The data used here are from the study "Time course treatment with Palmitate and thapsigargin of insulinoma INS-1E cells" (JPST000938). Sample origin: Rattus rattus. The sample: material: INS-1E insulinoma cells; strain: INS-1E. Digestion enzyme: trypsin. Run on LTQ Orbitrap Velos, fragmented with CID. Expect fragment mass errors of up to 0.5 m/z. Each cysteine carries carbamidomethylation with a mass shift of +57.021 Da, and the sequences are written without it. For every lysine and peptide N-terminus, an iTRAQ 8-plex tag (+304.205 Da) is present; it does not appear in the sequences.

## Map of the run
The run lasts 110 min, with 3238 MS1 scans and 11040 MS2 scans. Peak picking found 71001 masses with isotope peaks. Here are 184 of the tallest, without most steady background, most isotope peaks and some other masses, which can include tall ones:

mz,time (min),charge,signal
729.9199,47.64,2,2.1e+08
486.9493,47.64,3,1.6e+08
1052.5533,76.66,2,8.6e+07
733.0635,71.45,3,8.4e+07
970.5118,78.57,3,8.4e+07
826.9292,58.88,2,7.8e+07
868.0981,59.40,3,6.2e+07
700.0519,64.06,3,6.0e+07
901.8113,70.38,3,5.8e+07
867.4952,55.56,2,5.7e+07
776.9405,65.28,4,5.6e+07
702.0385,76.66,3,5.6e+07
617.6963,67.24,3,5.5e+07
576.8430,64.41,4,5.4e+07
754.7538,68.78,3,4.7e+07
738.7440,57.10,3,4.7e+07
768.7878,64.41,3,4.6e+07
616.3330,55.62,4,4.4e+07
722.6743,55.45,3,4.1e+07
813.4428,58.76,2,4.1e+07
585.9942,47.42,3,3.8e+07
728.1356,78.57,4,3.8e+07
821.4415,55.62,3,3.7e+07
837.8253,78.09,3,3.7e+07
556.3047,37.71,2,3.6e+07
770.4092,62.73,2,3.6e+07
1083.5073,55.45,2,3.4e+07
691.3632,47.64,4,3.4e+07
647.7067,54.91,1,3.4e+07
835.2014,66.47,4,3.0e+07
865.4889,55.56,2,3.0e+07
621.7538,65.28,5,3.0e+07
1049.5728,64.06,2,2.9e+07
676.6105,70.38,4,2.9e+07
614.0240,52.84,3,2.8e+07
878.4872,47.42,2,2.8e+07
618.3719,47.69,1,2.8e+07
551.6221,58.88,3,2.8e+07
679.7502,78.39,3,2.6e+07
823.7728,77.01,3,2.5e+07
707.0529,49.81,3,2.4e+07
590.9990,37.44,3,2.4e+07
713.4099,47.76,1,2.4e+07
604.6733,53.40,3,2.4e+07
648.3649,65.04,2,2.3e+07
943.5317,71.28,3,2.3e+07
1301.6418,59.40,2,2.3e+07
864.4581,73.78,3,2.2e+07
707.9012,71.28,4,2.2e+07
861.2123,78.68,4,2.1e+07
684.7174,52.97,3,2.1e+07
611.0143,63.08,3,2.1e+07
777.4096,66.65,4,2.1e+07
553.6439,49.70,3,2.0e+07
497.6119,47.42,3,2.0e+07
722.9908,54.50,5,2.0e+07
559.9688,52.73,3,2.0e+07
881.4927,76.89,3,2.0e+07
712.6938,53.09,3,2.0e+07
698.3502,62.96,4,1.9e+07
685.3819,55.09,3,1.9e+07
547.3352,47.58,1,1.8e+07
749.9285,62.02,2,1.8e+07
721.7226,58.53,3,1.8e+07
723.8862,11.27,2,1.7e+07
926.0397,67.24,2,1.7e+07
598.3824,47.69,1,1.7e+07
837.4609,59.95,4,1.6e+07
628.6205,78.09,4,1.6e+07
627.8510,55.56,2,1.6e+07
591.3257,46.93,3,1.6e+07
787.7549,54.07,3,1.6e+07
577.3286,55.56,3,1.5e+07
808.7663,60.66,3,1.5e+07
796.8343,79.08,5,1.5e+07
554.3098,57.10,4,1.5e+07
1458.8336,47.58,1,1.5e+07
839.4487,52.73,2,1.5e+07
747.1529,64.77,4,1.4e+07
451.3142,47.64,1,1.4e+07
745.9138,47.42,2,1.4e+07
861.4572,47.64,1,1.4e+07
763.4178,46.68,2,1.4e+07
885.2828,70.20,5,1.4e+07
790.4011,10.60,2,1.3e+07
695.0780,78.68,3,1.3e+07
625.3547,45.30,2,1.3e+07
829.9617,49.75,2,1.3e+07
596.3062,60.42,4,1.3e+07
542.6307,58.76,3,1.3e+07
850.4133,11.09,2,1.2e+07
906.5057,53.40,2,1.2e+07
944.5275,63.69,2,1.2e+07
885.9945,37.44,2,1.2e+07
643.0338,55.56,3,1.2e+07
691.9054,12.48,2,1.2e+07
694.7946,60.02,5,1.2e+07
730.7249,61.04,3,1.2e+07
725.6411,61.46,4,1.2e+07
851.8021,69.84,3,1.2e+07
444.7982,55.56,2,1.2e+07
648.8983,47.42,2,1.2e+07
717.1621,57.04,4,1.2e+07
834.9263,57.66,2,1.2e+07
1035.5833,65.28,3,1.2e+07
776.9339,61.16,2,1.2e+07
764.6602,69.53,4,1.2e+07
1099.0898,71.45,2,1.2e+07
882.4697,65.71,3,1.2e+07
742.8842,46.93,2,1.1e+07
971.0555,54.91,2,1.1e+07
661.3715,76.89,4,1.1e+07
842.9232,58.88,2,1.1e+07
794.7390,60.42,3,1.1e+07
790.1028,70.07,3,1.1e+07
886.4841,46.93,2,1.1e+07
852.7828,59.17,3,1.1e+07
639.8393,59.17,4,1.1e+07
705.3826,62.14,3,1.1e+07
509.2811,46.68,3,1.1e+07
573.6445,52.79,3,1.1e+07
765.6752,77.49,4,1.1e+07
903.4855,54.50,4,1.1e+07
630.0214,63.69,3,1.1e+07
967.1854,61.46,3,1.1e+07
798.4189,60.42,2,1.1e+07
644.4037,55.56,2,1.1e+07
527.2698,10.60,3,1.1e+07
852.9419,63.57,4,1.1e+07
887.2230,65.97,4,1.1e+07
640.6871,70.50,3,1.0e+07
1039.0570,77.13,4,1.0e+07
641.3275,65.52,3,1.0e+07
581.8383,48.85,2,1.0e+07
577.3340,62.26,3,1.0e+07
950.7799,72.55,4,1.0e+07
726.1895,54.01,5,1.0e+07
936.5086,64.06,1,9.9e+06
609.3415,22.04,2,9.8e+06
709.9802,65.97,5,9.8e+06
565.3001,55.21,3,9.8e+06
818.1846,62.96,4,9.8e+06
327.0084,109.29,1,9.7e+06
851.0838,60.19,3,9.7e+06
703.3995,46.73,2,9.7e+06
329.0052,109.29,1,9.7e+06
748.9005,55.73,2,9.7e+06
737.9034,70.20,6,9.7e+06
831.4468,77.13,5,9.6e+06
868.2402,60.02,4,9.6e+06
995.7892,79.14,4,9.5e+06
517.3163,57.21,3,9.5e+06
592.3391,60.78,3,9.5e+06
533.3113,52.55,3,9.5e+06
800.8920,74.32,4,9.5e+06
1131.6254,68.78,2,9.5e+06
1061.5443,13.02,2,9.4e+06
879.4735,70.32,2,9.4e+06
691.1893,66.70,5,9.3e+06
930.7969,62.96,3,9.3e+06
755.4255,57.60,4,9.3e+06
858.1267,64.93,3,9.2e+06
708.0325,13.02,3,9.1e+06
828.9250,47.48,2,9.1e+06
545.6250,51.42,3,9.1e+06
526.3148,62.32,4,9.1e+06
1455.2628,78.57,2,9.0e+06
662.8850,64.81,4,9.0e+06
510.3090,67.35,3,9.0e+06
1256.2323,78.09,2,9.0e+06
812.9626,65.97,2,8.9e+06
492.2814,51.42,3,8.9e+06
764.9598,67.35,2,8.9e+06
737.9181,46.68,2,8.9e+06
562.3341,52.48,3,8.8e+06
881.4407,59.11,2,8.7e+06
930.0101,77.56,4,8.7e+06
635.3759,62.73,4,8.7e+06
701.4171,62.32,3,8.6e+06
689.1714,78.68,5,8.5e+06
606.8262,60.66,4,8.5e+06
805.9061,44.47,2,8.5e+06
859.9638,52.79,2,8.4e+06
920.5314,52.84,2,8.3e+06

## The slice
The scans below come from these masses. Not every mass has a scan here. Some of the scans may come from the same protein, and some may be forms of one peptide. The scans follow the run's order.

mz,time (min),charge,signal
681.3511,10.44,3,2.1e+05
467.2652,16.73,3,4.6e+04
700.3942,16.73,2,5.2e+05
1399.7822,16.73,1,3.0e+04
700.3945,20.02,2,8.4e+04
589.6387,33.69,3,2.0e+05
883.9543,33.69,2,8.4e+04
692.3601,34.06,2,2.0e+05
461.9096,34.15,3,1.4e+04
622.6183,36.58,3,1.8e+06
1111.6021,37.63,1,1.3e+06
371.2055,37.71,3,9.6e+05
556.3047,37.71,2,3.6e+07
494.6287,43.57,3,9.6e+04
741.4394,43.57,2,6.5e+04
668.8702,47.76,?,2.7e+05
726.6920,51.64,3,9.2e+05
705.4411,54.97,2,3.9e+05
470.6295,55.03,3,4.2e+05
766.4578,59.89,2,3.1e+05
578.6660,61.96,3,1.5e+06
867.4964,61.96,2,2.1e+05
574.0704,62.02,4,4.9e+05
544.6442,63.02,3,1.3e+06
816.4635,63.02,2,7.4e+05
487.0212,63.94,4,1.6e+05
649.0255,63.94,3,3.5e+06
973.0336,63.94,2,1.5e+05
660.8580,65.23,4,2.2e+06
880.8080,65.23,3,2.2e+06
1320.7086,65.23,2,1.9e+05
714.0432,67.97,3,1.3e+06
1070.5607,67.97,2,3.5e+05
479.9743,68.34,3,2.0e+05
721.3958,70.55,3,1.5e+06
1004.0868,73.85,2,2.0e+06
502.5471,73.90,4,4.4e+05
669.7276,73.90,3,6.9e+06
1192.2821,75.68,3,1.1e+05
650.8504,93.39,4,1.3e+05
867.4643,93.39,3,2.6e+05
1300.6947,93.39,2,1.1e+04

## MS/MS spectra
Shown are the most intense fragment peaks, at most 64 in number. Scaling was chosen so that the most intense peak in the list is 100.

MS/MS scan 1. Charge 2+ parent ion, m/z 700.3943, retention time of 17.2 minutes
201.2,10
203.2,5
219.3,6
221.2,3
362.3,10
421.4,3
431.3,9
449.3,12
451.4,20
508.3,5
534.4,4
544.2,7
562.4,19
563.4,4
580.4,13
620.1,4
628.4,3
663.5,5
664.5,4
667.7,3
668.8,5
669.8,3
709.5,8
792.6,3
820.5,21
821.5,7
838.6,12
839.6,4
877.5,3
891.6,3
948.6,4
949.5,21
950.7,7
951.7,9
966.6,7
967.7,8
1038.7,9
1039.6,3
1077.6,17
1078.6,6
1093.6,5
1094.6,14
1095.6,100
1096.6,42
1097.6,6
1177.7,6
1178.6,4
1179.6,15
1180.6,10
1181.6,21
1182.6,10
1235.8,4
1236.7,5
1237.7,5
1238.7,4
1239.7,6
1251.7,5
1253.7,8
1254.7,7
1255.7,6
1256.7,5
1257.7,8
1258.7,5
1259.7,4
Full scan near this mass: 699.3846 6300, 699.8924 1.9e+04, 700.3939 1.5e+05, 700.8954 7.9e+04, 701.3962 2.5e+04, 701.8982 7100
Best hit: GSLEEEK, probability 0.99
Peak labels:
m/z 362.3: b1
m/z 421.4: a2
m/z 431.3: b2-H2O
m/z 449.3: b2
m/z 451.4: y1
m/z 534.4: a3
m/z 562.4: b3
m/z 580.4: y2
m/z 663.5: a4
m/z 709.5: y3
m/z 820.5: b5
m/z 838.6: y4
m/z 839.6: y4 13C
m/z 949.5: b6
m/z 950.7: b6 13C
m/z 951.7: y5
m/z 1038.7: y6
m/z 1039.6: y6 13C

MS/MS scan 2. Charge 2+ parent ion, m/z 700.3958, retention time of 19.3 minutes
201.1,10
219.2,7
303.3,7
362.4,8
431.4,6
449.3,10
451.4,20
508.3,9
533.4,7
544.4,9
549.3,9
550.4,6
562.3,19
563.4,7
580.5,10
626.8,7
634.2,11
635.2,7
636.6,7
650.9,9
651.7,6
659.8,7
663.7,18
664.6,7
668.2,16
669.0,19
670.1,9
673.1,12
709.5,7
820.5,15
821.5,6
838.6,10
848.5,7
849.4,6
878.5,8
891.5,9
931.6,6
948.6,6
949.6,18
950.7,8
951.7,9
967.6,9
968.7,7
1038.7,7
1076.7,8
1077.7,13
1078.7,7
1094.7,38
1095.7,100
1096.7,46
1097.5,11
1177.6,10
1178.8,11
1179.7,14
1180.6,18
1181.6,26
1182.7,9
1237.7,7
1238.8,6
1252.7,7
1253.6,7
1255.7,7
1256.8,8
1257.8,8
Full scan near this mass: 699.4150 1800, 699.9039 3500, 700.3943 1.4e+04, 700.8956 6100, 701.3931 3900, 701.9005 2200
The same precursor as scan 1, but 2 min later. The peaks in common include scan 1's b5, b6, y1, y2, y3, y4, y5 and y6.
Best hit: GSLEEEK, probability 0.99
Peak labels:
m/z 362.4: b1
m/z 431.4: b2-H2O
m/z 449.3: b2
m/z 451.4: y1
m/z 544.4: b3-H2O
m/z 562.3: b3
m/z 580.5: y2
m/z 709.5: y3
m/z 820.5: b5
m/z 838.6: y4
m/z 931.6: b6-H2O
m/z 949.6: b6
m/z 950.7: b6 13C
m/z 951.7: y5
m/z 1038.7: y6

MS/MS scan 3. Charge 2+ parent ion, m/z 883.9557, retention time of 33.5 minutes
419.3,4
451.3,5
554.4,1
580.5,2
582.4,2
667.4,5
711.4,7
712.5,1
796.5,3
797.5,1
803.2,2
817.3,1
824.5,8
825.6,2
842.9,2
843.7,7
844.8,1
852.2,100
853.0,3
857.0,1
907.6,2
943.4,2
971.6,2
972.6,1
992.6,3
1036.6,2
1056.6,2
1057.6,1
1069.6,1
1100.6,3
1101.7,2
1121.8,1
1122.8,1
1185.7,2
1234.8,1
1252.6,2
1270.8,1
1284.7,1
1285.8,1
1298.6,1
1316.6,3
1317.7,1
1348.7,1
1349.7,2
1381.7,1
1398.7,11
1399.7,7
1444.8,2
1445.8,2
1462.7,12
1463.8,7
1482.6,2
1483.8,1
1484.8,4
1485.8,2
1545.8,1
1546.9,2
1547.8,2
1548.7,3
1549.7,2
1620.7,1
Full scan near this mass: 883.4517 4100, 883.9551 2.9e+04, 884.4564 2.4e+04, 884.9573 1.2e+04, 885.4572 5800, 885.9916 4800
Best hit: NYELM(ox)ESEK, probability 0.90
Peak labels:
m/z 419.3: b1
m/z 451.3: y1
m/z 580.5: y2
m/z 582.4: b2
m/z 667.4: y3
m/z 711.4: b3
m/z 712.5: b3 13C
m/z 824.5: b4
m/z 825.6: b4 13C
m/z 971.6: b5
m/z 972.6: b5 13C
m/z 1056.6: y6
m/z 1057.6: y6 13C
m/z 1100.6: b6
m/z 1101.7: b6 13C
m/z 1316.6: b8
m/z 1317.7: b8 13C

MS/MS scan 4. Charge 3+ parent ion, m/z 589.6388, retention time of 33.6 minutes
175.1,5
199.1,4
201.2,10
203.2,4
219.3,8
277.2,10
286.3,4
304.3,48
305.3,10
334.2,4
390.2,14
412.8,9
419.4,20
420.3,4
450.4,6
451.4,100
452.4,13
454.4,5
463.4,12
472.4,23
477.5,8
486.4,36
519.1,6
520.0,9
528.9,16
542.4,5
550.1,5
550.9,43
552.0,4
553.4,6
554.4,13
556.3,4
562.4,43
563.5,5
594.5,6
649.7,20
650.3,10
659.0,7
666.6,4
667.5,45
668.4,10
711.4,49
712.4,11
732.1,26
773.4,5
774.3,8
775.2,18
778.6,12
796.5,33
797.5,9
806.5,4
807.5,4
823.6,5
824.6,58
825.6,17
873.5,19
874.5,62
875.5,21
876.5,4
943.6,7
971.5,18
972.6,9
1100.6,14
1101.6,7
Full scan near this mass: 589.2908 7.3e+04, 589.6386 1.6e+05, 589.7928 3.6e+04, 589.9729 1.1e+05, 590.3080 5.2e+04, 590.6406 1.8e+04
The same neutral mass as scan 3, at another charge and at about the same time. Shared peaks include that scan's b1, b3, b4, b5, b6, y1 and y3.
Best hit: NYELM(ox)ESEK, probability 0.99
Peak labels:
m/z 334.2: y3 2+
m/z 412.8: b4 2+
m/z 419.4: b1
m/z 420.3: b1 13C
m/z 451.4: y1
m/z 452.4: y1 13C
m/z 463.4: y5-H2O 2+
m/z 472.4: y5 2+
m/z 477.5: b5-H2O 2+
m/z 486.4: b5 2+
m/z 520.0: y6-H2O 2+
m/z 528.9: y6 2+
m/z 550.9: b6 2+
m/z 554.4: a2
m/z 562.4: y2-H2O
m/z 594.5: b7 2+
m/z 659.0: b8 2+
m/z 667.5: y3
m/z 668.4: y3 13C
m/z 711.4: b3
m/z 712.4: b3 13C
m/z 796.5: y4
m/z 797.5: y4 13C
m/z 806.5: b4-H2O
m/z 824.6: b4
m/z 825.6: b4 13C
m/z 943.6: y5
m/z 971.5: b5
m/z 972.6: b5 13C
m/z 1100.6: b6
m/z 1101.6: b6 13C

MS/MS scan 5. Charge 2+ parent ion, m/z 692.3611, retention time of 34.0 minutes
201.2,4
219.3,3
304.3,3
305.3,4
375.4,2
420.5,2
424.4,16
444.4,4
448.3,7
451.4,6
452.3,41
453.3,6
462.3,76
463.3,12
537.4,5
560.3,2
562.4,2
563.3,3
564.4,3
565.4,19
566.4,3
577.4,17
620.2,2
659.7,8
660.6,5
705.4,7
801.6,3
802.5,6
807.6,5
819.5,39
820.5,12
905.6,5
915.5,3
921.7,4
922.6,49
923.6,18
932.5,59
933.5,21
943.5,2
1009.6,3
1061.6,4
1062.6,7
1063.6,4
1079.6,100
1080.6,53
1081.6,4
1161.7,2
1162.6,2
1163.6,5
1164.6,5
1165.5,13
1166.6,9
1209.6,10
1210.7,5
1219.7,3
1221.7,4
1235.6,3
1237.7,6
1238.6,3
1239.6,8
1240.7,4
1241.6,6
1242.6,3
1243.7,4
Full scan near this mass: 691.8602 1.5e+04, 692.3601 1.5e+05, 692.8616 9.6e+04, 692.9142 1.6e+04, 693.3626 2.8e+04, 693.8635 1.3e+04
Best hit: FINQDSAER, probability 0.99
Peak labels:
m/z 304.3: y2
m/z 375.4: y3
m/z 424.4: a1
m/z 444.4: y4-H2O
m/z 452.3: b1
m/z 453.3: b1 13C
m/z 462.3: y4
m/z 463.3: y4 13C
m/z 537.4: a2
m/z 560.3: y5-NH3
m/z 565.4: b2
m/z 566.4: b2 13C
m/z 577.4: y5
m/z 705.4: y6
m/z 807.6: b4
m/z 819.5: y7
m/z 820.5: y7 13C
m/z 905.6: b5-NH3
m/z 915.5: y8-NH3
m/z 922.6: b5
m/z 923.6: b5 13C
m/z 932.5: y8
m/z 933.5: y8 13C
m/z 1009.6: b6
m/z 1062.6: b7-H2O
m/z 1209.6: b8
m/z 1210.7: b8 13C

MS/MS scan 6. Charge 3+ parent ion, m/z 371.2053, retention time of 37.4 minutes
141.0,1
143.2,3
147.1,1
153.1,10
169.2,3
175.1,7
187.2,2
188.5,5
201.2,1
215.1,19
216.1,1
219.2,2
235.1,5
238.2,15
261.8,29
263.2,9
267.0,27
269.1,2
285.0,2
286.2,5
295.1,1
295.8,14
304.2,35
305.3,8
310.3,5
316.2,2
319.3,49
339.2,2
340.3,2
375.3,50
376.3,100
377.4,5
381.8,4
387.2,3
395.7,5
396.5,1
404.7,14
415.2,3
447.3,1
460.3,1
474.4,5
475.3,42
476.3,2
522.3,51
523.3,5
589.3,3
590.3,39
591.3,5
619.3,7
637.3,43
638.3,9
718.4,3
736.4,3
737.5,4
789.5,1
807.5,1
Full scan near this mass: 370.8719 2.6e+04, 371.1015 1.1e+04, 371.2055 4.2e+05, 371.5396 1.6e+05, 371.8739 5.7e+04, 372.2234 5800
Best hit: AVDFAER, probability 0.99
Peak labels:
m/z 175.1: y1
m/z 238.2: b2 2+
m/z 261.8: y4 2+
m/z 286.2: y2-H2O
m/z 295.8: b3 2+
m/z 304.2: y2
m/z 319.3: y5 2+
m/z 375.3: y3
m/z 376.3: b1
m/z 377.4: b1 13C
m/z 404.7: b5 2+
m/z 475.3: b2
m/z 476.3: b2 13C
m/z 522.3: y4
m/z 523.3: y4 13C
m/z 590.3: b3
m/z 591.3: b3 13C
m/z 619.3: y5-H2O
m/z 637.3: y5
m/z 638.3: y5 13C
m/z 718.4: y6-H2O
m/z 736.4: y6
m/z 737.5: b4

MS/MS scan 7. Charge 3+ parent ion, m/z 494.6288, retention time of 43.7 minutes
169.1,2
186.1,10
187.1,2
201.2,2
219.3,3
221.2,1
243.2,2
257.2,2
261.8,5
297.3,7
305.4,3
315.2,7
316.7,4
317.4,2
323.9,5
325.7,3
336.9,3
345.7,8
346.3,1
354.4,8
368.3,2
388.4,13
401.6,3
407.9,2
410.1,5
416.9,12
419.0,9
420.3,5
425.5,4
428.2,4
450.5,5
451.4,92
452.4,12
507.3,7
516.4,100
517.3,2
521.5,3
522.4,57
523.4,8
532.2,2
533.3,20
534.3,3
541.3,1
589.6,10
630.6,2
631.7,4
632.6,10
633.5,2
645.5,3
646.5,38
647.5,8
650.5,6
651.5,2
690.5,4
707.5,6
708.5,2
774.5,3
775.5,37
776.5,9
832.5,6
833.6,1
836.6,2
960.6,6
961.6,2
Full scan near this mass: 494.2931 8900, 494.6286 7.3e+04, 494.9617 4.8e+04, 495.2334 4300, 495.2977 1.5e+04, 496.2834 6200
Best hit: DLLEGQAK, probability 0.99
Peak labels:
m/z 261.8: y2 2+
m/z 325.7: y3 2+
m/z 354.4: y4 2+
m/z 388.4: b4 2+
m/z 416.9: b5 2+
m/z 419.0: y5 2+
m/z 420.3: b1
m/z 451.4: y1
m/z 452.4: y1 13C
m/z 507.3: b7-H2O 2+
m/z 516.4: b7 2+
m/z 522.4: y2
m/z 523.4: y2 13C
m/z 533.3: b2
m/z 534.3: b2 13C
m/z 646.5: b3
m/z 647.5: b3 13C
m/z 650.5: y3
m/z 651.5: y3 13C
m/z 690.5: y4-NH3
m/z 707.5: y4
m/z 708.5: y4 13C
m/z 775.5: b4
m/z 776.5: b4 13C
m/z 832.5: b5
m/z 833.6: b5 13C
m/z 836.6: y5
m/z 960.6: b6
m/z 961.6: b6 13C

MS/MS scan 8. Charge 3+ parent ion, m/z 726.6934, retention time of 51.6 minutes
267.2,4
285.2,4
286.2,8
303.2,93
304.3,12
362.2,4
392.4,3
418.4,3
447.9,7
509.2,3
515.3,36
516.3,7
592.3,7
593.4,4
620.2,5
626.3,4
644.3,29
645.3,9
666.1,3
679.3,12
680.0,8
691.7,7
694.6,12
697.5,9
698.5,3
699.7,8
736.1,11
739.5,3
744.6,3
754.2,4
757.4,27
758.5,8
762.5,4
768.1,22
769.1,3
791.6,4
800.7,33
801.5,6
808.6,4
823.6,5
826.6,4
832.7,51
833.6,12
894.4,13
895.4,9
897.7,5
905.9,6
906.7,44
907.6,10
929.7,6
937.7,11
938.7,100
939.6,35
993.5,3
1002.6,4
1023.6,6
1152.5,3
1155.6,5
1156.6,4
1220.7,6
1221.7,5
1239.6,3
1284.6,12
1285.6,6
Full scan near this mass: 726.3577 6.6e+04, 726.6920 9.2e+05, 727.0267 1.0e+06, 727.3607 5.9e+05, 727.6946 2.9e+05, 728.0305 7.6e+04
Best hit: SSLM(ox)SLSEEHLEPDQR, probability 0.99
Peak labels:
m/z 285.2: y2-H2O
m/z 286.2: y2-NH3
m/z 303.2: y2
m/z 392.4: b1
m/z 447.9: y7 2+
m/z 515.3: y4
m/z 516.3: y4 13C
m/z 592.3: b3
m/z 620.2: y10 2+
m/z 626.3: y5-H2O
m/z 644.3: y5
m/z 645.3: y5 13C
m/z 739.5: b4
m/z 757.4: y6
m/z 758.5: y6 13C
m/z 768.1: b11 2+
m/z 826.6: b5
m/z 832.7: b12 2+
m/z 894.4: y7
m/z 895.4: y7 13C
m/z 938.7: b14 2+
m/z 993.5: b15-H2O 2+
m/z 1002.6: b15 2+
m/z 1023.6: y8
m/z 1152.5: y9
m/z 1155.6: b8
m/z 1156.6: b8 13C
m/z 1239.6: y10
m/z 1284.6: b9
m/z 1285.6: b9 13C

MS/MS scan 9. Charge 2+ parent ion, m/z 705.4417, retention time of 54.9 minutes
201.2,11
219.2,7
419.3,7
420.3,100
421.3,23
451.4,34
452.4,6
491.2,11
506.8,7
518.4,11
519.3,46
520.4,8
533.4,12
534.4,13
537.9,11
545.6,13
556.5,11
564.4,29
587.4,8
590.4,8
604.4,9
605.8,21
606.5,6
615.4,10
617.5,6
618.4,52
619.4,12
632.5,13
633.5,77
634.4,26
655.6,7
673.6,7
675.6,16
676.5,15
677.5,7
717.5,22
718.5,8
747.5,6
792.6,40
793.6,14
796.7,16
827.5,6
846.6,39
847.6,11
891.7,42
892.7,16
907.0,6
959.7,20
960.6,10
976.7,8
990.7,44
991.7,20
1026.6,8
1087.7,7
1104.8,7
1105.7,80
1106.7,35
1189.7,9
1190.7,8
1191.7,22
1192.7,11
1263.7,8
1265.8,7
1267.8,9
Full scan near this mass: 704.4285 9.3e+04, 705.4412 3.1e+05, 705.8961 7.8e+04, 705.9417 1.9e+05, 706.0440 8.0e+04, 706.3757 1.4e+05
Best hit: DVVVELK, probability 0.99
Peak labels:
m/z 420.3: b1
m/z 421.3: b1 13C
m/z 451.4: y1
m/z 452.4: y1 13C
m/z 519.3: b2
m/z 520.4: b2 13C
m/z 564.4: y2
m/z 590.4: a3
m/z 618.4: b3
m/z 619.4: b3 13C
m/z 675.6: y3-H2O
m/z 717.5: b4
m/z 718.5: b4 13C
m/z 792.6: y4
m/z 793.6: y4 13C
m/z 846.6: b5
m/z 847.6: b5 13C
m/z 891.7: y5
m/z 892.7: y5 13C
m/z 959.7: b6
m/z 960.6: b6 13C
m/z 990.7: y6
m/z 991.7: y6 13C

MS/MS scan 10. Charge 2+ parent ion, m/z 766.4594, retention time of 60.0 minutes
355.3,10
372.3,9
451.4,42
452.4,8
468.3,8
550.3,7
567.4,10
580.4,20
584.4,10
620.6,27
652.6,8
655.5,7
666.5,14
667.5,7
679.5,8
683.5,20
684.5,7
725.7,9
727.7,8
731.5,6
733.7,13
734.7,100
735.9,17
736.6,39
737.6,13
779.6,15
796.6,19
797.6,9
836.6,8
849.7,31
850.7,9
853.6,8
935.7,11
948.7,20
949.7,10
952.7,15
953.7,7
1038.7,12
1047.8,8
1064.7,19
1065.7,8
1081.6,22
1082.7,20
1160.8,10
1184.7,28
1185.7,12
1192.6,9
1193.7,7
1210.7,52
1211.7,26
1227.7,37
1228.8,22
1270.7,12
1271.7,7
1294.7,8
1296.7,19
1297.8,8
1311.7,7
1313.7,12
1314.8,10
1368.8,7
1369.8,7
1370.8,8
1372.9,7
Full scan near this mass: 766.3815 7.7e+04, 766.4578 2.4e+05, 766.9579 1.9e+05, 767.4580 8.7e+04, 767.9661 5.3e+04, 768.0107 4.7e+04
Best hit: no reliable match

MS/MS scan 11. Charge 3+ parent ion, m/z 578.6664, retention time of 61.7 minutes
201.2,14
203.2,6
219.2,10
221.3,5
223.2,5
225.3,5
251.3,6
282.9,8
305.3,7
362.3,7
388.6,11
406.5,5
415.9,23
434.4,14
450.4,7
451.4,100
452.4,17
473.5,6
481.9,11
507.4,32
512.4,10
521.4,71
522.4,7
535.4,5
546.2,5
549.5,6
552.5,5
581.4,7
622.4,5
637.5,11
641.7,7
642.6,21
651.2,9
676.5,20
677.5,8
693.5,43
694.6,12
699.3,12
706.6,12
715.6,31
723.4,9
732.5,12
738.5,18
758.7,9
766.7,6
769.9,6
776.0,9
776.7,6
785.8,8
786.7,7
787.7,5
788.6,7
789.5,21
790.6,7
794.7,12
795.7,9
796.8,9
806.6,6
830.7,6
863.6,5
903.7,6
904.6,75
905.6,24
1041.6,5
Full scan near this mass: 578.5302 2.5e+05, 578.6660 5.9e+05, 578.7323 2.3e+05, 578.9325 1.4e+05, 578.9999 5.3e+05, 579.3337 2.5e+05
Best hit: EELLDHLEK, probability 0.99
Peak labels:
m/z 415.9: y4 2+
m/z 434.4: b1
m/z 451.4: y1
m/z 452.4: y1 13C
m/z 473.5: y5 2+
m/z 512.4: b6-H2O 2+
m/z 521.4: b6 2+
m/z 535.4: a2
m/z 642.6: b8 2+
m/z 651.2: y8 2+
m/z 676.5: b3
m/z 677.5: b3 13C
m/z 693.5: y3
m/z 694.6: y3 13C
m/z 789.5: b4
m/z 790.6: b4 13C
m/z 830.7: y4
m/z 904.6: b5
m/z 905.6: b5 13C
m/z 1041.6: b6

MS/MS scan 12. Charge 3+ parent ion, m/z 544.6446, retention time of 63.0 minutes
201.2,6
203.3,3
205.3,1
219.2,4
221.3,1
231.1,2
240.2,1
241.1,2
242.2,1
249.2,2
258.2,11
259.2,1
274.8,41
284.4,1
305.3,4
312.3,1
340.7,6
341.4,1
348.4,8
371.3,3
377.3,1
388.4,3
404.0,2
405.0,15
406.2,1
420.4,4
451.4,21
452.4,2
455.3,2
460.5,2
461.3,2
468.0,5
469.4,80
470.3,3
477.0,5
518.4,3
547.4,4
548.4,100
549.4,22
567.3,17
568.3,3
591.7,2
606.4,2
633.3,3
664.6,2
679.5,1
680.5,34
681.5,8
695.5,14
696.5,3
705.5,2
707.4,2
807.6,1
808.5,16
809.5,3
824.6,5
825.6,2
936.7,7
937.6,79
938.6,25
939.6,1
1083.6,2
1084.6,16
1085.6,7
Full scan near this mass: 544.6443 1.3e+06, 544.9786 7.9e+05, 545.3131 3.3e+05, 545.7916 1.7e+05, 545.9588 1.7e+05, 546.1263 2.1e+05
Best hit: DFIQEFPK, probability 0.99
Peak labels:
m/z 274.8: y2 2+
m/z 348.4: y3 2+
m/z 405.0: b4 2+
m/z 420.4: b1
m/z 451.4: y1
m/z 452.4: y1 13C
m/z 460.5: b5-H2O 2+
m/z 468.0: y5-H2O 2+
m/z 469.4: b5 2+
m/z 477.0: y5 2+
m/z 548.4: y2
m/z 567.3: b2
m/z 568.3: b2 13C
m/z 680.5: b3
m/z 681.5: b3 13C
m/z 695.5: y3
m/z 696.5: y3 13C
m/z 808.5: b4
m/z 809.5: b4 13C
m/z 824.6: y4
m/z 825.6: y4 13C
m/z 937.6: b5
m/z 938.6: b5 13C
m/z 1084.6: b6
m/z 1085.6: b6 13C

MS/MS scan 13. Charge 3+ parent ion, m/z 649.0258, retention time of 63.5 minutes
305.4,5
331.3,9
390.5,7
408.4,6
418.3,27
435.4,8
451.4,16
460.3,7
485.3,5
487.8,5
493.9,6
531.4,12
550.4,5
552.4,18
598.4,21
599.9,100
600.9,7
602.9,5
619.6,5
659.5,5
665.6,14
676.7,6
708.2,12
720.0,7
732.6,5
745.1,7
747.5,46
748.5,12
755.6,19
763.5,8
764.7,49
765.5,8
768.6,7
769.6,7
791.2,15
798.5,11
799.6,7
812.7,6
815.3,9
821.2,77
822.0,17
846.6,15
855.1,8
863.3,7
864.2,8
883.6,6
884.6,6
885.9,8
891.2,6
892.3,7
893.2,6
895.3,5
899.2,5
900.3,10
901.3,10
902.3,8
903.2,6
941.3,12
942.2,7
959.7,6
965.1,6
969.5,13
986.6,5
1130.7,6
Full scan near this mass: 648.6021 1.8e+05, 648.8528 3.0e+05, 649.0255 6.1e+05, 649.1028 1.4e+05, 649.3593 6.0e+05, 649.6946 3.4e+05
Best hit: IITDVIGNPEEERR, probability 0.99
Peak labels:
m/z 331.3: y2
m/z 418.3: b1
m/z 460.3: y3
m/z 493.9: y8 2+
m/z 531.4: b2
m/z 550.4: y9 2+
m/z 599.9: y10 2+
m/z 708.2: y12 2+
m/z 747.5: b4
m/z 748.5: b4 13C
m/z 755.6: y13-H2O 2+
m/z 764.7: y13 2+
m/z 798.5: y6-NH3
m/z 799.6: y6-NH3 13C
m/z 815.3: y6
m/z 846.6: b5
m/z 885.9: b13 2+
m/z 959.7: b6
m/z 969.5: y8-NH3
m/z 986.6: y8
m/z 1130.7: b8

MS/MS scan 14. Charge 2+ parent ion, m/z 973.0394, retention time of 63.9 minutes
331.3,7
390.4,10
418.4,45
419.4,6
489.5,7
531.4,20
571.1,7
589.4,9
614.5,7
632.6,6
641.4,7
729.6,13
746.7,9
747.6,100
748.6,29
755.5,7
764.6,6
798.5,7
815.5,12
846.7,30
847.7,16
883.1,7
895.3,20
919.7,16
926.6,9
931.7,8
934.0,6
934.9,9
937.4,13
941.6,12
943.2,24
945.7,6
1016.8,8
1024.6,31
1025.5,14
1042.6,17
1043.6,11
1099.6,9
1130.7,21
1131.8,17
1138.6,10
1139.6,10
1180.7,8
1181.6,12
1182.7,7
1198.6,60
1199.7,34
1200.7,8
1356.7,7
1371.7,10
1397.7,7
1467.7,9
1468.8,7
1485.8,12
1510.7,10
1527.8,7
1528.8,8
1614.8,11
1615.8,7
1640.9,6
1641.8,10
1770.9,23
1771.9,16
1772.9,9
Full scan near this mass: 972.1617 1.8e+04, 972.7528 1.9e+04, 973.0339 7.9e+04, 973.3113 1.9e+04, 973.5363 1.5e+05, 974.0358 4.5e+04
Same neutral mass as scan 13, in a different charge state and at about the same time. The peaks in common include that scan's b1, b2, b4, b5, b8, y2, y6 and y13 2+.
Best hit: IITDVIGNPEEERR, probability 0.99
Peak labels:
m/z 331.3: y2
m/z 390.4: a1
m/z 418.4: b1
m/z 419.4: b1 13C
m/z 531.4: b2
m/z 589.4: y4
m/z 614.5: b3-H2O
m/z 632.6: b3
m/z 729.6: b4-H2O
m/z 747.6: b4
m/z 748.6: b4 13C
m/z 755.5: y13-H2O 2+
m/z 764.6: y13 2+
m/z 798.5: y6-NH3
m/z 815.5: y6
m/z 846.7: b5
m/z 847.7: b5 13C
m/z 931.7: a6
m/z 941.6: b6-H2O
m/z 1016.8: b7
m/z 1099.6: y9
m/z 1130.7: b8
m/z 1131.8: b8 13C
m/z 1180.7: y10-H2O
m/z 1181.6: y10-NH3
m/z 1182.7: y10-NH3 13C
m/z 1198.6: y10
m/z 1199.7: y10 13C
m/z 1356.7: b10
m/z 1397.7: y12-NH3
m/z 1485.8: b11
m/z 1510.7: y13-NH3
m/z 1527.8: y13
m/z 1528.8: y13 13C
m/z 1614.8: b12
m/z 1615.8: b12 13C
m/z 1770.9: b13
m/z 1771.9: b13 13C

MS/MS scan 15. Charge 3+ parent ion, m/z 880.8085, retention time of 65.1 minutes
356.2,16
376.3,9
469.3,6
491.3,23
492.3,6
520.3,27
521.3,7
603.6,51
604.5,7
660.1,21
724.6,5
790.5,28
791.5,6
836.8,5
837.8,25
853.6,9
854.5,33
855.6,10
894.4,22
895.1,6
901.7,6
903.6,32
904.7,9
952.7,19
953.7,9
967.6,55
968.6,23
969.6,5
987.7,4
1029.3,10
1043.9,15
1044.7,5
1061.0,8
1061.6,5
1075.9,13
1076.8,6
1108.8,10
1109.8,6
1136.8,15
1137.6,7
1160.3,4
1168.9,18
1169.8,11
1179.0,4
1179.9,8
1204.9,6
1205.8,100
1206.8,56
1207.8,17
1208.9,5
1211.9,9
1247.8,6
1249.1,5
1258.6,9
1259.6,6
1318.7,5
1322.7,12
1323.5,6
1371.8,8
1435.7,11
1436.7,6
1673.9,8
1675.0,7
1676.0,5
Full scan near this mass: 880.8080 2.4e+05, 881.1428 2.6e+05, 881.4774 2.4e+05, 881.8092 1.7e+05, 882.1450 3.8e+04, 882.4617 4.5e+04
Best hit: ADTM(ox)DLPEELPGVKPFTR, probability 0.99
Peak labels:
m/z 376.3: b1
m/z 491.3: b2
m/z 492.3: b2 13C
m/z 520.3: y4
m/z 521.3: y4 13C
m/z 603.6: y8 2+
m/z 660.1: y9 2+
m/z 724.6: y10 2+
m/z 837.8: y12 2+
m/z 854.5: b5
m/z 855.6: b5 13C
m/z 894.4: y13 2+
m/z 952.7: y5
m/z 953.7: y5 13C
m/z 967.6: b6
m/z 968.6: b6 13C
m/z 1061.0: b14 2+
m/z 1075.9: y16 2+
m/z 1108.8: y7
m/z 1205.8: y8
m/z 1206.8: y8 13C
m/z 1318.7: y9
m/z 1322.7: b9
m/z 1323.5: b9 13C
m/z 1435.7: b10
m/z 1436.7: b10 13C
m/z 1673.9: y12
m/z 1675.0: y12 13C

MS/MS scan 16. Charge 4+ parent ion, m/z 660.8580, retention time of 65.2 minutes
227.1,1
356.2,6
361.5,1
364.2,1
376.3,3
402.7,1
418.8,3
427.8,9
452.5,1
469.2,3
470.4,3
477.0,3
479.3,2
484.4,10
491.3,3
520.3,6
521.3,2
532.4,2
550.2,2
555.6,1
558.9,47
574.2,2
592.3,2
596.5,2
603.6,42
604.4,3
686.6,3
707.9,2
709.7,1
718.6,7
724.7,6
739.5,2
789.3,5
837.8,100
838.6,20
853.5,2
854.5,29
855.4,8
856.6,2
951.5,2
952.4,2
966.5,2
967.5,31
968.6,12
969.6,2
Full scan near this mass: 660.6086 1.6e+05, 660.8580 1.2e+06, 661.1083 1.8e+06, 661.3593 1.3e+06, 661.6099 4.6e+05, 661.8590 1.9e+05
Same neutral mass as scan 15, at another charge and at about the same time. Shared peaks include that scan's b1, b2, b5, b6, y4, y8 2+, y10 2+ and y12 2+.
Best hit: ADTM(ox)DLPEELPGVKPFTR, probability 0.99
Peak labels:
m/z 376.3: b1
m/z 427.8: b5 2+
m/z 477.0: y5 2+
m/z 484.4: b6 2+
m/z 491.3: b2
m/z 520.3: y4
m/z 521.3: y4 13C
m/z 558.9: y12 3+
m/z 592.3: b3
m/z 603.6: y8 2+
m/z 718.6: b10 2+
m/z 724.7: y10 2+
m/z 789.3: y11 2+
m/z 837.8: y12 2+
m/z 854.5: b5
m/z 855.4: b5 13C
m/z 951.5: y14 2+
m/z 967.5: b6
m/z 968.6: b6 13C

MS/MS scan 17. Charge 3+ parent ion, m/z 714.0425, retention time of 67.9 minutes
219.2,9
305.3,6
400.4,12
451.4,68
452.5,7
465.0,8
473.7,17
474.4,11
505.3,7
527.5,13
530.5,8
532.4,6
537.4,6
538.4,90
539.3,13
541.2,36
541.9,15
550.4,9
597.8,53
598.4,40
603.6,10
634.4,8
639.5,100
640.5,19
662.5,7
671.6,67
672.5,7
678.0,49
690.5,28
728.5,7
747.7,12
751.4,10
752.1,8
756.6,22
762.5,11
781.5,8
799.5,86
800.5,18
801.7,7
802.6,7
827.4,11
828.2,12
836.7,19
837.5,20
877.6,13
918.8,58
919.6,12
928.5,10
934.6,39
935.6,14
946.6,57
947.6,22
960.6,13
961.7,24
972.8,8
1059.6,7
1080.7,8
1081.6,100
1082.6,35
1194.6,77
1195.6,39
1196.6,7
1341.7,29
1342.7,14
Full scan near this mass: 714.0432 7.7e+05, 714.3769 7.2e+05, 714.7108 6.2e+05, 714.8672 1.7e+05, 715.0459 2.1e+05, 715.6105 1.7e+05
Best hit: SLEQDGFLFCTSK, probability 0.99
Peak labels:
m/z 400.4: y4 2+
m/z 451.4: y1
m/z 452.5: y1 13C
m/z 505.3: b2
m/z 530.5: y6 2+
m/z 532.4: b7-H2O 2+
m/z 538.4: y2
m/z 539.3: y2 13C
m/z 541.2: b7 2+
m/z 597.8: b8 2+
m/z 634.4: b3
m/z 639.5: y3
m/z 640.5: y3 13C
m/z 662.5: b9-H2O 2+
m/z 671.6: b9 2+
m/z 751.4: b10 2+
m/z 762.5: b4
m/z 781.5: y4-H2O
m/z 799.5: y4
m/z 800.5: y4 13C
m/z 836.7: b12-H2O 2+
m/z 877.6: b5
m/z 928.5: y5-H2O
m/z 934.6: b6
m/z 935.6: b6 13C
m/z 946.6: y5
m/z 947.6: y5 13C
m/z 1059.6: y6
m/z 1081.6: b7
m/z 1082.6: b7 13C
m/z 1194.6: b8
m/z 1195.6: b8 13C
m/z 1341.7: b9
m/z 1342.7: b9 13C

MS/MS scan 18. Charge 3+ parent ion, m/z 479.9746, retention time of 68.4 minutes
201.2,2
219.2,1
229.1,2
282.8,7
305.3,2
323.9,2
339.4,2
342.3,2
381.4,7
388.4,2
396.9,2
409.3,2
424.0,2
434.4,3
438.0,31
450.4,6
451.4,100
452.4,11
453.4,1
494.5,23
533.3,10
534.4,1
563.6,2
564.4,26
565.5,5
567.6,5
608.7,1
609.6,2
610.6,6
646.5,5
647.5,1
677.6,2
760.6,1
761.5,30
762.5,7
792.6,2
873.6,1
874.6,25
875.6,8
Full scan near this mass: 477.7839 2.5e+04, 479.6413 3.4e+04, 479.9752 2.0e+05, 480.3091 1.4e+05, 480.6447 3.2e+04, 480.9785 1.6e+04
Best hit: EVIDLLK, probability 0.60; alternatively DLLDLIK, probability 0.30; alternatively EVLDILK, probability 0.05
Peak labels, taking the likeliest candidate:
m/z 282.8: y2 2+
m/z 381.4: b4 2+
m/z 396.9: y4 2+
m/z 434.4: b1
m/z 438.0: b5 2+
m/z 451.4: y1
m/z 452.4: y1 13C
m/z 494.5: b6 2+
m/z 533.3: b2
m/z 534.4: b2 13C
m/z 564.4: y2
m/z 565.5: y2 13C
m/z 646.5: b3
m/z 647.5: b3 13C
m/z 761.5: b4
m/z 762.5: b4 13C
m/z 792.6: y4
m/z 874.6: b5
m/z 875.6: b5 13C

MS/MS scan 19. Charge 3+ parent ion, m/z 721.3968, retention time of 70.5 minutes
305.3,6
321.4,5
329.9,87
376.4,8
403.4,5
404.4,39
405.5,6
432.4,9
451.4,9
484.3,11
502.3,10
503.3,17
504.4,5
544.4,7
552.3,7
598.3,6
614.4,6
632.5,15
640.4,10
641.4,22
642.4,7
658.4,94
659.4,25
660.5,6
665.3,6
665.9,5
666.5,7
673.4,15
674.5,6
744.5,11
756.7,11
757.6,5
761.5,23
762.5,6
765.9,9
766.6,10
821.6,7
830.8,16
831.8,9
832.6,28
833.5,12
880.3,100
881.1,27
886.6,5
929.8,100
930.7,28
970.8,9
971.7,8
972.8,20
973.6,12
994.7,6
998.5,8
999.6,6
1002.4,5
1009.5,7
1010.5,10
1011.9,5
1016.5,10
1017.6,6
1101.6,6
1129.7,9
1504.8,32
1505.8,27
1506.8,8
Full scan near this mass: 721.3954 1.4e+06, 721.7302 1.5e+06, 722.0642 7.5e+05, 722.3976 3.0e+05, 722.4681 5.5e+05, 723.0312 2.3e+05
Best hit: VVEEAPSIFLDPETRR, probability 0.99
Peak labels:
m/z 329.9: y5 2+
m/z 376.4: a1
m/z 404.4: b1
m/z 405.5: b1 13C
m/z 432.4: y3
m/z 503.3: b2
m/z 504.4: b2 13C
m/z 544.4: y4-NH3
m/z 614.4: b3-H2O
m/z 632.5: b3
m/z 640.4: y5-H2O
m/z 641.4: y5-NH3
m/z 642.4: y5-NH3 13C
m/z 658.4: y5
m/z 659.4: y5 13C
m/z 665.9: y11 2+
m/z 761.5: b4
m/z 762.5: b4 13C
m/z 765.9: y13 2+
m/z 821.6: y14-H2O 2+
m/z 830.8: y14 2+
m/z 832.6: b5
m/z 833.5: b5 13C
m/z 880.3: y15 2+
m/z 886.6: y7
m/z 929.8: b6
m/z 930.7: b6 13C
m/z 994.7: b15 2+
m/z 998.5: b7-H2O
m/z 999.6: b7-H2O 13C
m/z 1016.5: b7
m/z 1017.6: b7 13C
m/z 1129.7: b8
m/z 1504.8: b11
m/z 1505.8: b11 13C

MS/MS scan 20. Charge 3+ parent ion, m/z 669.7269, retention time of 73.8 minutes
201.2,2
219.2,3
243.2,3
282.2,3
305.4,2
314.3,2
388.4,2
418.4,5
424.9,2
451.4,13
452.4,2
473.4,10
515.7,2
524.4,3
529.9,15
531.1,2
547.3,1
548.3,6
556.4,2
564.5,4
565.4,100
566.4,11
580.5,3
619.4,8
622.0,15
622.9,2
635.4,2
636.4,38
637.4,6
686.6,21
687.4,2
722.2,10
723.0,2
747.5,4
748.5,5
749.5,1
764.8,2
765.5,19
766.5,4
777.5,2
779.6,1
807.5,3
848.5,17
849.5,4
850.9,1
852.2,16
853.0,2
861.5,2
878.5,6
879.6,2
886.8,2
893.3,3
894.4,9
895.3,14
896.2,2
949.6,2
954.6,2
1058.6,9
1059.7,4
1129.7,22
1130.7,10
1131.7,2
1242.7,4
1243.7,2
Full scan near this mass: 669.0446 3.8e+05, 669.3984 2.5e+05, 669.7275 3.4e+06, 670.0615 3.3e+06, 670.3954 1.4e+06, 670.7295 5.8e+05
Best hit: LFPDAPLALEANK, probability 0.99
Peak labels:
m/z 418.4: b1
m/z 451.4: y1
m/z 452.4: y1 13C
m/z 473.4: b6 2+
m/z 529.9: b7 2+
m/z 565.4: y2 or b2
m/z 580.5: y8 2+
m/z 619.4: y3-NH3
m/z 622.0: b9 2+
m/z 636.4: y3
m/z 637.4: y3 13C
m/z 686.6: b10 2+
m/z 722.2: y11 2+ or b11 2+
m/z 747.5: y4-H2O
m/z 748.5: y4-NH3
m/z 749.5: y4-NH3 13C
m/z 765.5: y4
m/z 766.5: y4 13C
m/z 777.5: b4
m/z 848.5: b5
m/z 849.5: b5 13C
m/z 878.5: y5
m/z 879.6: y5 13C
m/z 949.6: y6
m/z 1058.6: b7
m/z 1059.7: b7 13C
m/z 1129.7: b8
m/z 1130.7: b8 13C
m/z 1242.7: b9
m/z 1243.7: b9 13C

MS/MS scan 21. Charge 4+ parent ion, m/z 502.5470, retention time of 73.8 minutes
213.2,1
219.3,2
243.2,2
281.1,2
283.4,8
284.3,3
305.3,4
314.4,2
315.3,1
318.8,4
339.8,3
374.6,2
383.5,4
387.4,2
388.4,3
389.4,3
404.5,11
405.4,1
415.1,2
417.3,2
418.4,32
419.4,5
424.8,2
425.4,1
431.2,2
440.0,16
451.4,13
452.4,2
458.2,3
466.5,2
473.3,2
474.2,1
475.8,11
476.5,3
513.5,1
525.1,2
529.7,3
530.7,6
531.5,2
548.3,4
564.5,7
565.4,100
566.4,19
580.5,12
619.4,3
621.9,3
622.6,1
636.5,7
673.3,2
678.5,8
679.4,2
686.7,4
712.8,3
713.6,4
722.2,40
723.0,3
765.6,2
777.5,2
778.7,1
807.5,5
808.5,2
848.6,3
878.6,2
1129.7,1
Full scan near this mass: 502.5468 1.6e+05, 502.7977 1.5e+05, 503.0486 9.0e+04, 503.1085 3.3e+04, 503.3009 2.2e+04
Same neutral mass as scan 20, at another charge and at about the same time. The peaks in common include scan 20's b5, b8, b9 2+, y1, y3, y4, y5 and y8 2+.
Best hit: LFPDAPLALEANK, probability 0.99
Peak labels:
m/z 283.4: y2 2+ or b2 2+
m/z 318.8: y3 2+
m/z 383.5: y4 2+
m/z 418.4: b1
m/z 419.4: b1 13C
m/z 440.0: y5 2+
m/z 451.4: y1
m/z 452.4: y1 13C
m/z 475.8: y6 2+
m/z 565.4: y2 or b2
m/z 580.5: y8 2+
m/z 619.4: y3-NH3
m/z 621.9: b9 2+
m/z 636.5: y3
m/z 722.2: y11 2+ or b11 2+
m/z 765.6: y4
m/z 777.5: b4
m/z 778.7: b4 13C
m/z 848.6: b5
m/z 878.6: y5
m/z 1129.7: b8

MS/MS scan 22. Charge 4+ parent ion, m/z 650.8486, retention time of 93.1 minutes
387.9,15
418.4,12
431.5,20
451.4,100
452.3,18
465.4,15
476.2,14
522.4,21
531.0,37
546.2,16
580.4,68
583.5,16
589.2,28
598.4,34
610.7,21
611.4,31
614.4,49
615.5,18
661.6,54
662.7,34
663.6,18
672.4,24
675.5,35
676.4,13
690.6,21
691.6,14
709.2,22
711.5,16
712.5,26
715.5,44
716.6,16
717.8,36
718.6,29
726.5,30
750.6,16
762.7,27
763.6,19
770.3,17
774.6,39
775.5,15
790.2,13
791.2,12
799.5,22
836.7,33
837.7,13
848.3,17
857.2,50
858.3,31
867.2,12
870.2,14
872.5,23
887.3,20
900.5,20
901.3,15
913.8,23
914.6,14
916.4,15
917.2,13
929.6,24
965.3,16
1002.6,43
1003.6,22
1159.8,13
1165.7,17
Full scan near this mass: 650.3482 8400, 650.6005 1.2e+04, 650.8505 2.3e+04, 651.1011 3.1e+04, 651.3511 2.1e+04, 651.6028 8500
Best hit: NGPVEGAFTVFSDFLTYK, probability 0.99
Peak labels:
m/z 451.4: y1
m/z 452.3: y1 13C
m/z 580.4: b9-H2O 2+
m/z 614.4: y2
m/z 615.5: y2 13C
m/z 672.4: b4
m/z 712.5: b11 2+ or y9 2+
m/z 715.5: y3
m/z 716.6: y3 13C
m/z 836.7: y11 2+
m/z 900.5: y13 2+
m/z 929.6: b7
m/z 965.3: y14 2+

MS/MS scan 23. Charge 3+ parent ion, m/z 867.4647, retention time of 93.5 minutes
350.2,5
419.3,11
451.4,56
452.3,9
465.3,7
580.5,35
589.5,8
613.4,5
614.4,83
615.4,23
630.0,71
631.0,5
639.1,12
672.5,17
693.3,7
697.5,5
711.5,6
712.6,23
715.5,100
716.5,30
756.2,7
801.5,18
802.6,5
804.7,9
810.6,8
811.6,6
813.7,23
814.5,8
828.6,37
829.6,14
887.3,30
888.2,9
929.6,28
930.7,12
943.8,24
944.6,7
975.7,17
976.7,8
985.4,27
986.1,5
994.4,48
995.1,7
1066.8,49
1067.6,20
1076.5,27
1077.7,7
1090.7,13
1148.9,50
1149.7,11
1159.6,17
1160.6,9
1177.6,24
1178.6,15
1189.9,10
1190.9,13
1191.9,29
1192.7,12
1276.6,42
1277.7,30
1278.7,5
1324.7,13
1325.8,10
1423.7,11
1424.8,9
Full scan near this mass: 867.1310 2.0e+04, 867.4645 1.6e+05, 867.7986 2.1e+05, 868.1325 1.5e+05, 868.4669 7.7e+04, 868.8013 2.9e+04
The same neutral mass as scan 22, in a different charge state and at about the same time. Shared peaks include that scan's b4, b7, y1, y2 and y3.
Best hit: NGPVEGAFTVFSDFLTYK, probability 0.99
Peak labels:
m/z 419.3: b1
m/z 451.4: y1
m/z 452.3: y1 13C
m/z 465.3: b7 2+
m/z 580.5: b9-H2O 2+
m/z 614.4: y2
m/z 615.4: y2 13C
m/z 630.0: b10-H2O 2+
m/z 639.1: b10 2+
m/z 672.5: b4
m/z 697.5: y3-H2O
m/z 712.6: y9 2+ or b11 2+
m/z 715.5: y3
m/z 716.5: y3 13C
m/z 756.2: b12 2+
m/z 801.5: b5
m/z 802.6: b5 13C
m/z 810.6: y4-H2O
m/z 813.7: b13 2+
m/z 828.6: y4
m/z 829.6: y4 13C
m/z 887.3: b14 2+
m/z 929.6: b7
m/z 930.7: b7 13C
m/z 943.8: b15 2+
m/z 975.7: y5
m/z 976.7: y5 13C
m/z 994.4: b16 2+
m/z 1066.8: b17-H2O 2+
m/z 1076.5: b8
m/z 1077.7: b8 13C
m/z 1090.7: y6
m/z 1159.6: y7-H2O or b9-H2O
m/z 1177.6: y7 or b9
m/z 1276.6: b10
m/z 1277.7: b10 13C
m/z 1324.7: y8
m/z 1325.8: y8 13C
m/z 1423.7: b11 or y9

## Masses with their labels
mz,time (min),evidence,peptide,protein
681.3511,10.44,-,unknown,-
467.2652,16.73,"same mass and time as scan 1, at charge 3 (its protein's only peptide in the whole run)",GSLEEEK,Numa1 (rests on one peptide)
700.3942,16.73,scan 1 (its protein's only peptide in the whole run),GSLEEEK,Numa1 (rests on one peptide)
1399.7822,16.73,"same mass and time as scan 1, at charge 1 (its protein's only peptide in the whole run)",GSLEEEK,Numa1 (rests on one peptide)
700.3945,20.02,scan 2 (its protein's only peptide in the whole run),GSLEEEK,Numa1 (rests on one peptide)
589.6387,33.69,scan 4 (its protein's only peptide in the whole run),NYELM(ox)ESEK,Erlin2 (rests on one peptide)
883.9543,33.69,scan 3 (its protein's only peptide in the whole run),NYELM(ox)ESEK,Erlin2 (rests on one peptide)
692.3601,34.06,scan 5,FINQDSAER,Marf1
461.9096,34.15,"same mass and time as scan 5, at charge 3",FINQDSAER,Marf1
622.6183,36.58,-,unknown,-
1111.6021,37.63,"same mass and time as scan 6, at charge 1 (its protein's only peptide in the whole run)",AVDFAER,Rpl8 (rests on one peptide)
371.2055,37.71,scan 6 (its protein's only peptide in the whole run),AVDFAER,Rpl8 (rests on one peptide)
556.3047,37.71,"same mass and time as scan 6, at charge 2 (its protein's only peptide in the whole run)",AVDFAER,Rpl8 (rests on one peptide)
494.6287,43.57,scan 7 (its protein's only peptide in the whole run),DLLEGQAK,Dnajc19 (rests on one peptide)
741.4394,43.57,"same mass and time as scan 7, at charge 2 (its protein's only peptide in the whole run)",DLLEGQAK,Dnajc19 (rests on one peptide)
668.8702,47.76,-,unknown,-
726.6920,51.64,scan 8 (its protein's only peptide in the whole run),SSLM(ox)SLSEEHLEPDQR,Akap13 (rests on one peptide)
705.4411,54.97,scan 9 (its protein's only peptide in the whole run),DVVVELK,Lsm2 (rests on one peptide)
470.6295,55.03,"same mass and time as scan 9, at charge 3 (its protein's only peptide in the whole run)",DVVVELK,Lsm2 (rests on one peptide)
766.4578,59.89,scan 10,unknown,-
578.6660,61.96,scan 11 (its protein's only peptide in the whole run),EELLDHLEK,Tmod1 (rests on one peptide)
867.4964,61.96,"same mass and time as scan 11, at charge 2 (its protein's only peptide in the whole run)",EELLDHLEK,Tmod1 (rests on one peptide)
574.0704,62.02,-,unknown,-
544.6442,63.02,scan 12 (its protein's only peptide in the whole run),DFIQEFPK,Nubp2 (rests on one peptide)
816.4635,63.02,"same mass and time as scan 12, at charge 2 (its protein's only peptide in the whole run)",DFIQEFPK,Nubp2 (rests on one peptide)
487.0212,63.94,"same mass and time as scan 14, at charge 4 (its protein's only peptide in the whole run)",IITDVIGNPEEERR,Smarcd2 (rests on one peptide)
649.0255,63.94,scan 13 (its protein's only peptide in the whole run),IITDVIGNPEEERR,Smarcd2 (rests on one peptide)
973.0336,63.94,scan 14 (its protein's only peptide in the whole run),IITDVIGNPEEERR,Smarcd2 (rests on one peptide)
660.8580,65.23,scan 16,ADTM(ox)DLPEELPGVKPFTR,Mmut
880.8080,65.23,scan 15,ADTM(ox)DLPEELPGVKPFTR,Mmut
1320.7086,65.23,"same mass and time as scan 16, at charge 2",ADTM(ox)DLPEELPGVKPFTR,Mmut
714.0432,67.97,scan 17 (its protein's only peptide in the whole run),SLEQDGFLFCTSK,Sp110 (rests on one peptide)
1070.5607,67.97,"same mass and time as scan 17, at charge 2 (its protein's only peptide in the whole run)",SLEQDGFLFCTSK,Sp110 (rests on one peptide)
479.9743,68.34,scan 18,EVIDLLK (uncertain),"Marf1, if the peptide is right"
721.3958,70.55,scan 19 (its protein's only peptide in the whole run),VVEEAPSIFLDPETRR,Pcca (rests on one peptide)
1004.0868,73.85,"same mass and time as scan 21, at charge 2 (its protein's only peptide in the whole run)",LFPDAPLALEANK,Ilf3 (rests on one peptide)
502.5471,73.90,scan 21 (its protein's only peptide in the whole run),LFPDAPLALEANK,Ilf3 (rests on one peptide)
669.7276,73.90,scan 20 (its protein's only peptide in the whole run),LFPDAPLALEANK,Ilf3 (rests on one peptide)
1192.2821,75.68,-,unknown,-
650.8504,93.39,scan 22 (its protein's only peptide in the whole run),NGPVEGAFTVFSDFLTYK,Ctsb (rests on one peptide)
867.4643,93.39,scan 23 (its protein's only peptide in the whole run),NGPVEGAFTVFSDFLTYK,Ctsb (rests on one peptide)
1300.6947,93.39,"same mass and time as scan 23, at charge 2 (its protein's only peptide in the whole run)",NGPVEGAFTVFSDFLTYK,Ctsb (rests on one peptide)